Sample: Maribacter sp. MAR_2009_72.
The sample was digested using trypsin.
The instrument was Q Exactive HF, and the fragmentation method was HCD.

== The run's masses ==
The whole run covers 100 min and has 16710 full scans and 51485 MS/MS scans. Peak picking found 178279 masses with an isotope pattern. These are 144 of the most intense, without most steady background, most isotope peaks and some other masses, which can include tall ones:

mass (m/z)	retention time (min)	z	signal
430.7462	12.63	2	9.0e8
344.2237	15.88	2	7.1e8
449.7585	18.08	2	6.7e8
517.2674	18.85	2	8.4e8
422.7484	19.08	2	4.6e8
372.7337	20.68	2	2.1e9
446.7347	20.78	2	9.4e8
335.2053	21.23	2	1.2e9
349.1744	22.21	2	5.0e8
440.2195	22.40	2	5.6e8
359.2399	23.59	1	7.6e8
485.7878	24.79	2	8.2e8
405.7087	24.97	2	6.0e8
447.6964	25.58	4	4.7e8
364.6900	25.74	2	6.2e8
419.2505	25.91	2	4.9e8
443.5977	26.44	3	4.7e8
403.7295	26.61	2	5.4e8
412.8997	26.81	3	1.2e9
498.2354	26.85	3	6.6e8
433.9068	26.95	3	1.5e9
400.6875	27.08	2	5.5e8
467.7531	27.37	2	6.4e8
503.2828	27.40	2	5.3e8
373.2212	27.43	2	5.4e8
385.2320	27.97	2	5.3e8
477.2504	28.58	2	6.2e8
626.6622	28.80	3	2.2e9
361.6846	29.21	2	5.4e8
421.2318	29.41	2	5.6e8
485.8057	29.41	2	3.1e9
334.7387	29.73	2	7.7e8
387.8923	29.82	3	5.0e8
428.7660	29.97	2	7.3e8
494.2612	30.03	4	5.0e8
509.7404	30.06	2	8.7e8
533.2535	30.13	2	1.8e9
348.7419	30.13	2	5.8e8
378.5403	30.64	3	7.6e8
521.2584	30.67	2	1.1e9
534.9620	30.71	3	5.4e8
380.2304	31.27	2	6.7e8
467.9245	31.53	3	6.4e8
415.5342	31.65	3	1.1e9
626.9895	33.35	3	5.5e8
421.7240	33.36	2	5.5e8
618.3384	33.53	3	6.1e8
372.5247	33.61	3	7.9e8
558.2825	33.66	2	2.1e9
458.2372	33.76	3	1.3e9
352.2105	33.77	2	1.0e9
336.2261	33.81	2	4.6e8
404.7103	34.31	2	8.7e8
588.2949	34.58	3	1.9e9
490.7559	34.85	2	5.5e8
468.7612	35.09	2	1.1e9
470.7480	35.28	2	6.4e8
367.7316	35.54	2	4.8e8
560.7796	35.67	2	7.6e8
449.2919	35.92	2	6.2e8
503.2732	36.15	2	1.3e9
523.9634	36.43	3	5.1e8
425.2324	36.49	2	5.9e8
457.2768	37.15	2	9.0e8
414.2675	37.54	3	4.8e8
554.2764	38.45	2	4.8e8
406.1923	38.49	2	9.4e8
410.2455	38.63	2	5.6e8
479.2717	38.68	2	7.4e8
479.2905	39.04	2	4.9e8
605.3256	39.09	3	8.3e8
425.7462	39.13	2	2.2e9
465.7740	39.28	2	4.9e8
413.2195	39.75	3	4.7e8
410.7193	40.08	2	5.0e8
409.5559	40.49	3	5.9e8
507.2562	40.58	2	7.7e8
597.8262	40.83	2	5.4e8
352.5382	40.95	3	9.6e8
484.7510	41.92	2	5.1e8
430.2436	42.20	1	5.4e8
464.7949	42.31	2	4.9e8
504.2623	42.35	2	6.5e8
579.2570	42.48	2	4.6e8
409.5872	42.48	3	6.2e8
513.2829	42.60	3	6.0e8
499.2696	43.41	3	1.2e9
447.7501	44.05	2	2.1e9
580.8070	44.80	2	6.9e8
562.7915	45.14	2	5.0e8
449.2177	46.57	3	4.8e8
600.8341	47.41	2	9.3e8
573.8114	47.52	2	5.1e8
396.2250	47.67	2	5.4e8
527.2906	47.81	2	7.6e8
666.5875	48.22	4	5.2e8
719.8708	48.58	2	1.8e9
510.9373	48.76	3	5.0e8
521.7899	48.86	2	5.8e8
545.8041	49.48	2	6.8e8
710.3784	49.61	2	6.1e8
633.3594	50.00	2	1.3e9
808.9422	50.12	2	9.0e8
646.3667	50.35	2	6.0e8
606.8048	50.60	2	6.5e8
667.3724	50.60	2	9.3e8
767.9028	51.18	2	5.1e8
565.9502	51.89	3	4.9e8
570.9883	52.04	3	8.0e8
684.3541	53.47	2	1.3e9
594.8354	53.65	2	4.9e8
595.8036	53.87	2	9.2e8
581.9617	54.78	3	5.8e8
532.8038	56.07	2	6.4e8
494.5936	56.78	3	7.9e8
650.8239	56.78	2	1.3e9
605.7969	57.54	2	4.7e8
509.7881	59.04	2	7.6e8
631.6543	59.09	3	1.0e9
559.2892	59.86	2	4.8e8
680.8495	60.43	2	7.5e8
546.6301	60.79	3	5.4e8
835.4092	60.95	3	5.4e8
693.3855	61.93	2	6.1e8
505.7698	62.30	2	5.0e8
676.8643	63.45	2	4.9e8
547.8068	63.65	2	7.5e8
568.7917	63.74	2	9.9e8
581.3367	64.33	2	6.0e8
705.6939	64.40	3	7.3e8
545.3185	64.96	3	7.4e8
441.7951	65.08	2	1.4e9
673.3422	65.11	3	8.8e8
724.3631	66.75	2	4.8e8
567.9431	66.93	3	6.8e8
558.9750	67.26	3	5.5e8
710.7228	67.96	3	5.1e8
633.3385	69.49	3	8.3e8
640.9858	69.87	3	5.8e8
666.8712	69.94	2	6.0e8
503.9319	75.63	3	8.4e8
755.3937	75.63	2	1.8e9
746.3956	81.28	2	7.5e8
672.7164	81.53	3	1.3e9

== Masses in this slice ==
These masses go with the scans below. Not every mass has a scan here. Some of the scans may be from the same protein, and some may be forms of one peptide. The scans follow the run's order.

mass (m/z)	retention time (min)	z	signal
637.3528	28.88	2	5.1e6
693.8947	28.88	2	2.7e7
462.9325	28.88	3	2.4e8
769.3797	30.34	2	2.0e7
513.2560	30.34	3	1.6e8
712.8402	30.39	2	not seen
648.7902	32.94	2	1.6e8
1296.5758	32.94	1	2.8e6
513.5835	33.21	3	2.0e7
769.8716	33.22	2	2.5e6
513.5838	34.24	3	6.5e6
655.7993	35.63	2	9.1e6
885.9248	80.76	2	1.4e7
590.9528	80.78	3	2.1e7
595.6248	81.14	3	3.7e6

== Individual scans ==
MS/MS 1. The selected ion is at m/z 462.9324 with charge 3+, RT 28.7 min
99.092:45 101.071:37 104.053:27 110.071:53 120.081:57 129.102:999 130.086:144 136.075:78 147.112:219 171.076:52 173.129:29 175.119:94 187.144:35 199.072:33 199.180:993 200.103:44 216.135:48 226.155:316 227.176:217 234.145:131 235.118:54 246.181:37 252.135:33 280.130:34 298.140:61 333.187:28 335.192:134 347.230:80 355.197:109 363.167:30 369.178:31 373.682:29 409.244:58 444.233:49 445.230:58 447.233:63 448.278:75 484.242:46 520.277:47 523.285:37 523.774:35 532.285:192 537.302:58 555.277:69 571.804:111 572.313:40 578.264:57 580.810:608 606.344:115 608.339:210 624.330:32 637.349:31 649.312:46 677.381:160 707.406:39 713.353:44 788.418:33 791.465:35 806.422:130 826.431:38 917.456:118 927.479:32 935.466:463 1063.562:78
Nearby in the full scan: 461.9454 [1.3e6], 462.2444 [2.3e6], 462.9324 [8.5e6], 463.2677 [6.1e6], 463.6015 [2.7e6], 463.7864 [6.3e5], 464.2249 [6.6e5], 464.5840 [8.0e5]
Ions assigned:
mz,ion
129.10,y1-H2O
130.09,y1-NH3
147.11,y1
199.18,a2
216.14,y2-H2O
226.16,int PK
227.18,b2
234.15,y2
335.19,y3
355.20,int PKE
448.28,y4
484.24,int PKEE
523.77,y10-NH3^2
532.29,y10^2
555.28,int PKEEA
571.80,y11-H2O^2
580.81,y11^2
606.34,y6
637.35,y12^2
677.38,y7
788.42,y8-H2O
806.42,y8
917.46,y9-H2O
935.47,y9
1063.56,y10
Peptide: LLPKEEAGTLTSK [confident]

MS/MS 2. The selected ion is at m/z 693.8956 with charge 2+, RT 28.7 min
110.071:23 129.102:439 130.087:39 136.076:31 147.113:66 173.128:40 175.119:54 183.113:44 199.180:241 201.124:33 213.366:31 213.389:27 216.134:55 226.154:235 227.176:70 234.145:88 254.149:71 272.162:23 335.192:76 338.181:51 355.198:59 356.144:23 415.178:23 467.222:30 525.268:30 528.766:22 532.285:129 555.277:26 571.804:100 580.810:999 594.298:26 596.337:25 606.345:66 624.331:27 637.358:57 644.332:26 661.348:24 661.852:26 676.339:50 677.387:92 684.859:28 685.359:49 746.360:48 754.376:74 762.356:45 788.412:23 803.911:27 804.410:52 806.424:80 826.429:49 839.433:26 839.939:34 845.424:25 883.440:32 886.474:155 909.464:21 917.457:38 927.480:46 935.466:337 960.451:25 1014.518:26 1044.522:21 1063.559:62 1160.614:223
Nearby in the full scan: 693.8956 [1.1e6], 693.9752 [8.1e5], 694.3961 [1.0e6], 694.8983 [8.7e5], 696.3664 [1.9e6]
The same neutral mass as scan 1, in a different charge state and at about the same time. Shared peaks include scan 1's y6, y7, y8, y9, y10, y10^2, y11^2 and y12^2.
Ions assigned:
mz,ion
129.10,y1-H2O
130.09,y1-NH3
147.11,y1
199.18,a2
216.13,y2-H2O
226.15,int PK
227.18,b2
234.15,y2
254.15,int GTL-H2O
272.16,int GTL
335.19,y3
355.20,int PKE
532.29,y10^2
555.28,int PKEEA
571.80,y11-H2O^2
580.81,y11^2
606.35,y6
637.36,y12^2
677.39,y7
788.41,y8-H2O
806.42,y8
917.46,y9-H2O
935.47,y9
1063.56,y10
1160.61,y11
Peptide: LLPKEEAGTLTSK [confident]

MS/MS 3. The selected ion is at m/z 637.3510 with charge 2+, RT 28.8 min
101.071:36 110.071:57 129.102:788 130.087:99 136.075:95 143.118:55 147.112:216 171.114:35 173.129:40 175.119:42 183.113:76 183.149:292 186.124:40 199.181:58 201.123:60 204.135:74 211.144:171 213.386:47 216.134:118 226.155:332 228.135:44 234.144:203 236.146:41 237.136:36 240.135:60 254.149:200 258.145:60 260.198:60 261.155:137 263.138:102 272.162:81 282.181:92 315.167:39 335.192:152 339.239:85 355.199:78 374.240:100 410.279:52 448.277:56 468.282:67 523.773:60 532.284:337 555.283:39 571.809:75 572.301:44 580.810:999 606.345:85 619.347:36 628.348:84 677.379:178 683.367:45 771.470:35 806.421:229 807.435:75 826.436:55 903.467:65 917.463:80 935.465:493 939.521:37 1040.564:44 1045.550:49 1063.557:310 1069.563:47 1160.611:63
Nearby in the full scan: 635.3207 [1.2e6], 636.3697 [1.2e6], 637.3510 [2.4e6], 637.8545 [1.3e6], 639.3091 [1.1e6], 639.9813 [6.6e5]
Relative to scan 1, this peptide measures about 113.09 Da lighter. The two peak together, so the shorter may have broken off the longer in the ion source. The peaks in common include scan 1's y4, y6, y7, y8, y9, y10, y10^2 and y11^2.
Ions assigned:
mz,ion
129.10,y1-H2O
130.09,y1-NH3
147.11,y1
183.15,a2
211.14,b2
216.13,y2-H2O
226.16,int PK
234.14,y2
240.14,int KE-H2O
254.15,int GTL-H2O
258.15,int KE
272.16,int GTL
335.19,y3
339.24,b3
355.20,int PKE
448.28,y4
468.28,b4
523.77,y10-NH3^2
532.28,y10^2
571.81,y11-H2O^2
572.30,y11-NH3^2
580.81,y11^2
606.35,y6
628.35,precursor-H2O^2
677.38,y7
806.42,y8
826.44,b8
917.46,y9-H2O
935.47,y9
939.52,b9
1040.56,b10
1045.55,y10-H2O
1063.56,y10
1160.61,y11
Peptide: LPKEEAGTLTSK [confident]

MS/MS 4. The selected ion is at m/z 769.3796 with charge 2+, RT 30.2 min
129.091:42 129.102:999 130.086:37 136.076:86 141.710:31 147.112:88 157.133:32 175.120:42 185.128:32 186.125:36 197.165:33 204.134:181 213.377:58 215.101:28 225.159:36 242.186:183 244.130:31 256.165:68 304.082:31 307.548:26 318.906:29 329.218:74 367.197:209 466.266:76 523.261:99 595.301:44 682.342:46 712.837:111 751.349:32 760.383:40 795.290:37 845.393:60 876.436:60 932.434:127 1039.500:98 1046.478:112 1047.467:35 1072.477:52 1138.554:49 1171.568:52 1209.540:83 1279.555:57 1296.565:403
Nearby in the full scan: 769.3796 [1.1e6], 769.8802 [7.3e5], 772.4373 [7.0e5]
Ions assigned:
mz,ion
129.10,y1-H2O
130.09,y1-NH3
136.08,immonium Y
147.11,y1
186.13,y2-H2O
204.13,y2
225.16,b2-NH3
242.19,b2
329.22,b3
367.20,y3
466.27,y4
595.30,y5
682.34,y6
712.84,y12^2
845.39,y7
932.43,y8
1046.48,y9
1171.57,b10
1209.54,y10
1279.56,y11-NH3
1296.57,y11
Peptide: LKSYNSYSEVYGK [confident]

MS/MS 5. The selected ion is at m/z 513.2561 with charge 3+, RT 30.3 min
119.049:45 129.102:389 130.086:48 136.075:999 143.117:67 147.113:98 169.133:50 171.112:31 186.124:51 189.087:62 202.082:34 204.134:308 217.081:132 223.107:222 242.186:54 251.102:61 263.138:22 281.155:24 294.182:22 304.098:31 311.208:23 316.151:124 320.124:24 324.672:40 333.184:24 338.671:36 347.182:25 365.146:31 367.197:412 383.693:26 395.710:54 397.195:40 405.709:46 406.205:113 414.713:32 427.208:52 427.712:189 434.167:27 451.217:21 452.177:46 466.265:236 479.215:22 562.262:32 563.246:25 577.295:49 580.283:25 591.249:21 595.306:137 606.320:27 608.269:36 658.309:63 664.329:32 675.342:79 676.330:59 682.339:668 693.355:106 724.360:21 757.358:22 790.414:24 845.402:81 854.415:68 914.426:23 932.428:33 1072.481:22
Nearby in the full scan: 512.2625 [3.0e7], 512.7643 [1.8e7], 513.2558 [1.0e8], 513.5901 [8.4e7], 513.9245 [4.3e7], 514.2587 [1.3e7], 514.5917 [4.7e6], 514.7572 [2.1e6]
The same neutral mass as scan 4, at another charge and at about the same time. Shared peaks include scan 4's y1, y2, y3, y4, y5, y6, y7 and y8.
Ions assigned:
mz,ion
129.10,y1-H2O
130.09,y1-NH3
136.08,immonium Y
147.11,y1
186.12,y2-H2O
189.09,int SE-CO
202.08,int NS
204.13,y2
217.08,int SE
223.11,int SY-CO
242.19,b2
251.10,int SY
263.14,int VY
311.21,b3-H2O
316.15,int SEV
338.67,b6-NH3^2
347.18,b6^2
365.15,int SYN
367.20,y3
452.18,int SYNS
466.27,y4
479.22,int YSEV
577.30,y5-H2O
595.31,y5
606.32,b5
664.33,y6-H2O
675.34,b6-H2O
676.33,b6-NH3
682.34,y6
693.36,b6
845.40,y7
914.43,y8-H2O
932.43,y8
Peptide: LKSYNSYSEVYGK [confident]

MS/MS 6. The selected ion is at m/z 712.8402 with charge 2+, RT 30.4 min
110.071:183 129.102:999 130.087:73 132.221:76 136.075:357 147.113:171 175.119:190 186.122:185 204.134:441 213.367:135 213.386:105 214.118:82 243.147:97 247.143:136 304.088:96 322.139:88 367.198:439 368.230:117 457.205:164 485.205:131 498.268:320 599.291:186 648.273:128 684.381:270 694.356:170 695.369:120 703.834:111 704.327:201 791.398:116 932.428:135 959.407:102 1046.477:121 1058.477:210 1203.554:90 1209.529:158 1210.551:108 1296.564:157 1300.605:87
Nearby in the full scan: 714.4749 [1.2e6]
Compared with scan 4, the neutral mass is about 113.08 Da lighter. The peaks in common include scan 4's y1, y2, y3, y8, y9, y10 and y11. Moved by the same mass: that scan's b10 to 1058.48 (b9 here).
Ions assigned:
mz,ion
129.10,y1-H2O
130.09,y1-NH3
136.08,immonium Y
147.11,y1
186.12,y2-H2O
204.13,y2
367.20,y3
703.83,precursor-H2O^2
704.33,precursor-NH3^2
932.43,y8
959.41,b8
1046.48,y9
1058.48,b9
1209.53,y10
1296.56,y11
Peptide: KSYNSYSEVYGK [confident]

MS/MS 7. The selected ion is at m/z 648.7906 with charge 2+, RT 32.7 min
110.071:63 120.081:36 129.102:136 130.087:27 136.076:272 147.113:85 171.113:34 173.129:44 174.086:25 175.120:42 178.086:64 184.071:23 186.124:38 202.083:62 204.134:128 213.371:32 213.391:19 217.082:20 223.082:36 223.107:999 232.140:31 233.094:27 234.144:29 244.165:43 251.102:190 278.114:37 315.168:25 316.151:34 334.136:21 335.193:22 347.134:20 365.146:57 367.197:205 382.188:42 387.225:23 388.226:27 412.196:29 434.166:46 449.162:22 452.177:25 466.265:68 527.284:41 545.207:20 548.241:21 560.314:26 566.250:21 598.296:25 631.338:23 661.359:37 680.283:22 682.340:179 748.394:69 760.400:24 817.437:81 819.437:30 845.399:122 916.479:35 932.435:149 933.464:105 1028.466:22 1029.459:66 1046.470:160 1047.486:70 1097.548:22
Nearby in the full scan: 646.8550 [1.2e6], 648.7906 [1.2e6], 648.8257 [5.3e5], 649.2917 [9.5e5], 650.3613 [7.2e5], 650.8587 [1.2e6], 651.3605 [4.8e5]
Compared with scan 6, the neutral mass is about 128.10 Da lighter. Recurring here: that scan's y1, y2, y3, y8 and y9.
Ions assigned:
mz,ion
129.10,y1-H2O
130.09,y1-NH3
136.08,immonium Y
147.11,y1
174.09,int NS-CO
184.07,int NS-H2O
186.12,y2-H2O
202.08,int NS
204.13,y2
217.08,int SE
223.11,a2
233.09,b2-H2O
251.10,b2
278.11,int YN
316.15,int SEV
347.13,b3-H2O
365.15,b3
367.20,y3
434.17,b4-H2O
452.18,b4
466.27,y4
682.34,y6
845.40,y7
932.44,y8
1028.47,y9-H2O
1029.46,y9-NH3
1046.47,y9
Peptide: SYNSYSEVYGK [confident]

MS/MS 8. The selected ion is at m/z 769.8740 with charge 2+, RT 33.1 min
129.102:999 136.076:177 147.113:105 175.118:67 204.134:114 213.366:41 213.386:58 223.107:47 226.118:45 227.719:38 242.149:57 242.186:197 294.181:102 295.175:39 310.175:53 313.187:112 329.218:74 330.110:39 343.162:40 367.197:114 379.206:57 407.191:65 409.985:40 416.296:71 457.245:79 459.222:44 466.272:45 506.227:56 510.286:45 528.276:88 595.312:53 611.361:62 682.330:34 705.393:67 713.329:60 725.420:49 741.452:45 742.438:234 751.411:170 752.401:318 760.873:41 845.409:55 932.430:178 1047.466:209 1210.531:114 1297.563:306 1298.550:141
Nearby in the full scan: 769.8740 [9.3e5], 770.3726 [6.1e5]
Relative to scan 5, the neutral mass is about 0.99 Da heavier. Recurring here: scan 5's y1, y2, y3, y4, y5, y6, y7 and y8.
Ions assigned:
mz,ion
129.10,y1-H2O
136.08,immonium Y
147.11,y1
204.13,y2
242.19,b2
329.22,b3
367.20,y3
466.27,y4
595.31,y5
682.33,y6
713.33,y12^2
760.87,precursor-H2O^2
845.41,y7
932.43,y8
1047.47,y9
1210.53,y10
1297.56,y11
Peptide: LKSYN(deam)SYSEVYGK [confident]

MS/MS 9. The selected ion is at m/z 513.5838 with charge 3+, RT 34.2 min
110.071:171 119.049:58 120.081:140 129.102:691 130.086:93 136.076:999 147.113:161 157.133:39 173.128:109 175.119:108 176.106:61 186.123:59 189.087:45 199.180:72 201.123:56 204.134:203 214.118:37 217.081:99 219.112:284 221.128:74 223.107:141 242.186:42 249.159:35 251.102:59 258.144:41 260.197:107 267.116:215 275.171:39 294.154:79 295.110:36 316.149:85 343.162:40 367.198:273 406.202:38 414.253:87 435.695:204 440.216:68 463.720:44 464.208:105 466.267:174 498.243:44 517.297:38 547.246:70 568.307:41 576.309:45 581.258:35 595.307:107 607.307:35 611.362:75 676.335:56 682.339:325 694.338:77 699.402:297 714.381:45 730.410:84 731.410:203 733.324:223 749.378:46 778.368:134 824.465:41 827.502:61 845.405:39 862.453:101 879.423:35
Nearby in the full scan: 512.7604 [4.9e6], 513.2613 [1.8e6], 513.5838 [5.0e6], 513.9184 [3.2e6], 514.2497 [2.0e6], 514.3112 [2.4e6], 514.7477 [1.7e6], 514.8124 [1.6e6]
Same neutral mass as scan 8, in a different charge state. The peaks in common include scan 8's b2, y1, y2, y3, y4, y5, y6 and y7.
Ions assigned:
mz,ion
129.10,y1-H2O
130.09,y1-NH3
136.08,immonium Y
147.11,y1
186.12,y2-H2O
204.13,y2
242.19,b2
316.15,int SEV
367.20,y3
463.72,b8-H2O^2
464.21,b8-NH3^2
466.27,y4
595.31,y5
607.31,b5
676.34,b6-H2O
682.34,y6
694.34,b6
845.41,y7
Peptide: LKSYN(deam)SYSEVYGK [probable]

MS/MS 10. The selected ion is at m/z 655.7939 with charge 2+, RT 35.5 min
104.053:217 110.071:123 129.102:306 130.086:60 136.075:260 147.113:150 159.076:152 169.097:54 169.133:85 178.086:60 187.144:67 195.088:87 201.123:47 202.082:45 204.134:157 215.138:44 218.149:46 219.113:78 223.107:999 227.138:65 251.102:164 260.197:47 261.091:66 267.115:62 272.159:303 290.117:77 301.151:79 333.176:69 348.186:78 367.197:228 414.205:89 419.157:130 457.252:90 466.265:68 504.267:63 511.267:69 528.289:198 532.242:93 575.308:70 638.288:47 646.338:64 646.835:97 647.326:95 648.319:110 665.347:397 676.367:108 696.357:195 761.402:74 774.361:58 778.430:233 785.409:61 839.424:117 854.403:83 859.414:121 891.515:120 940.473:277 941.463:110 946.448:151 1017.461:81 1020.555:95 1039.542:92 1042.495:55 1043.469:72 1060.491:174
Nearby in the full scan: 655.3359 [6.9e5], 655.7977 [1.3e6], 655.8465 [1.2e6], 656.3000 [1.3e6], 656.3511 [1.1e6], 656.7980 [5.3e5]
Against scan 7, this peptide measures about 14.01 Da heavier. The peaks in common include scan 7's b2, y1, y2, y3 and y4. Shifted by that mass: that scan's y6 to 696.36, y7 to 859.41, y8 to 946.45, y9 to 1060.49.
Ions assigned:
mz,ion
129.10,y1-H2O
130.09,y1-NH3
136.08,immonium Y
147.11,y1
204.13,y2
223.11,a2
251.10,b2
367.20,y3
466.27,y4
696.36,y6
859.41,y7
946.45,y8
1043.47,y9-NH3
1060.49,y9
Peptide: SYNSYSE(me)VYGK [probable]

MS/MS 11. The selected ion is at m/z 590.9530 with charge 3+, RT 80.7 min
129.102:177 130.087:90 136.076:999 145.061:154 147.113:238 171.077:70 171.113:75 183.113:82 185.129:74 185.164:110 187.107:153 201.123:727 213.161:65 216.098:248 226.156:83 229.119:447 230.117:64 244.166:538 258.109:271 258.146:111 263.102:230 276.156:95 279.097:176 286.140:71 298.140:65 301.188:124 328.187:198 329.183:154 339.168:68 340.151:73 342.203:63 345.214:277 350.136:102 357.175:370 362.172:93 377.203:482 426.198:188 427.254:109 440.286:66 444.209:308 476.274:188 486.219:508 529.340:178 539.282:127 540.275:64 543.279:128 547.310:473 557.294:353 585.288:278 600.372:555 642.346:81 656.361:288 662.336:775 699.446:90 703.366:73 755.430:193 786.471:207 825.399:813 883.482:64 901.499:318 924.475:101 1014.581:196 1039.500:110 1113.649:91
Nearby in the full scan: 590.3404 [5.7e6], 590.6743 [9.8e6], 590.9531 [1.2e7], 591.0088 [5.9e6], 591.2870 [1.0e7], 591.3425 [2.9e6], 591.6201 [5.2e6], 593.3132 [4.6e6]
Ions assigned:
mz,ion
129.10,y1-H2O
130.09,y1-NH3
136.08,immonium Y
147.11,y1
171.11,int AV
201.12,a2
229.12,b2
258.11,int QE
258.15,y2-H2O
263.10,int FD
276.16,y2
279.10,int YD
286.14,int DAV
329.18,a3
339.17,b3-H2O
340.15,b3-NH3
350.14,int YDA
357.18,b3
362.17,int VFD
377.20,y3
476.27,y4
486.22,b4
547.31,y5
557.29,a5
585.29,b5
662.34,y6
825.40,y7
924.48,y8
1039.50,y9
Peptide: DLQEVFDVYDAVTEK [confident]

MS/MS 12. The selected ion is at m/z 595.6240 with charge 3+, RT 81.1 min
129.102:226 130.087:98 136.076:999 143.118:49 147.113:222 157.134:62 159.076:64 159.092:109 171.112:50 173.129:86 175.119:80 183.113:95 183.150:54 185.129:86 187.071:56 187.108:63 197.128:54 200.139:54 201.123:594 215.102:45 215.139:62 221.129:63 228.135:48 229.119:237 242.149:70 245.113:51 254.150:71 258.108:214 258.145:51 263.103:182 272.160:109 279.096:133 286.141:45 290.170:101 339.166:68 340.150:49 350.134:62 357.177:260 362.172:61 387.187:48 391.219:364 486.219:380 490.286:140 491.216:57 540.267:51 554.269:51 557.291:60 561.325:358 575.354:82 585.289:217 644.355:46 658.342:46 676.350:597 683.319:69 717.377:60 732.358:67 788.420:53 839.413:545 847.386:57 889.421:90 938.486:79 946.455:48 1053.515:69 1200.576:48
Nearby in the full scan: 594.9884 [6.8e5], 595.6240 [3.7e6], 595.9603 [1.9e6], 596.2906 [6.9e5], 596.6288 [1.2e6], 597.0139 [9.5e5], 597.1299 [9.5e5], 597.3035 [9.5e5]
Relative to scan 11, the neutral mass is about 14.01 Da heavier. The peaks in common include that scan's b2, b3, b4, b5 and y1. Moved by the same mass: scan 11's y2 to 290.17, y3 to 391.22, y4 to 490.29, y5 to 561.33, y6 to 676.35.
Ions assigned:
mz,ion
129.10,y1-H2O
130.09,y1-NH3
136.08,immonium Y
143.12,int AV-CO
147.11,y1
159.08,int DA-CO
171.11,int AV
187.07,int DA
187.11,y3-H2O^2
201.12,a2
215.10,int DV
229.12,b2
242.15,int LQ
245.11,int TE(me)
258.11,int QE
263.10,int FD
272.16,y2-H2O
279.10,int YD
286.14,int DAV
290.17,y2
339.17,b3-H2O
340.15,b3-NH3
350.13,int YDA
357.18,b3
362.17,int VFD
387.19,int DAVT
391.22,y3
486.22,b4
490.29,y4
491.22,int EVFD
557.29,a5
561.33,y5
585.29,b5
658.34,y6-H2O
676.35,y6
732.36,b6
839.41,y7
847.39,b7
938.49,y8
946.46,b8
1053.52,y9
1200.58,y10
Peptide: DLQEVFDVYDAVTE(me)K [probable]

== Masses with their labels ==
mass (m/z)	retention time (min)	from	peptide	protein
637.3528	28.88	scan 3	LPKEEAGTLTSK	Uncharacterized protein (A0A1H4JZP9)
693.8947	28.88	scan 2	LLPKEEAGTLTSK	Uncharacterized protein (A0A1H4JZP9)
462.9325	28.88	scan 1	LLPKEEAGTLTSK	Uncharacterized protein (A0A1H4JZP9)
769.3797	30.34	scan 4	LKSYNSYSEVYGK	Uncharacterized protein (A0A1H4JZP9)
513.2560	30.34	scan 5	LKSYNSYSEVYGK	Uncharacterized protein (A0A1H4JZP9)
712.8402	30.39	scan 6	KSYNSYSEVYGK	Uncharacterized protein (A0A1H4JZP9)
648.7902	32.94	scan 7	SYNSYSEVYGK	Uncharacterized protein (A0A1H4JZP9)
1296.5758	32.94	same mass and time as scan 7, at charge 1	SYNSYSEVYGK	Uncharacterized protein (A0A1H4JZP9)
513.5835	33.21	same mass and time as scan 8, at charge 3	LKSYN(deam)SYSEVYGK	Uncharacterized protein (A0A1H4JZP9)
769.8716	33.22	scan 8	LKSYN(deam)SYSEVYGK	Uncharacterized protein (A0A1H4JZP9)
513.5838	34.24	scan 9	LKSYN(deam)SYSEVYGK	Uncharacterized protein (A0A1H4JZP9)
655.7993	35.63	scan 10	SYNSYSE(me)VYGK	Uncharacterized protein (A0A1H4JZP9)
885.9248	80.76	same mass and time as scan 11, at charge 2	DLQEVFDVYDAVTEK	Uncharacterized protein (A0A1H4JZP9)
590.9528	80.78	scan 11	DLQEVFDVYDAVTEK	Uncharacterized protein (A0A1H4JZP9)
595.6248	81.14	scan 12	DLQEVFDVYDAVTE(me)K	Uncharacterized protein (A0A1H4JZP9)

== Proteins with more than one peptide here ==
- Scans 1, 2, 3, 4, 5, 6, 7, 8, 9, 10, 11 and 12: 6 peptides of Uncharacterized protein (SAMN05192540_0664, A0A1H4JZP9, Maribacter dokdonensis). These scans cover residues 169-183, 198-210 and 215-227 of its 457 residues.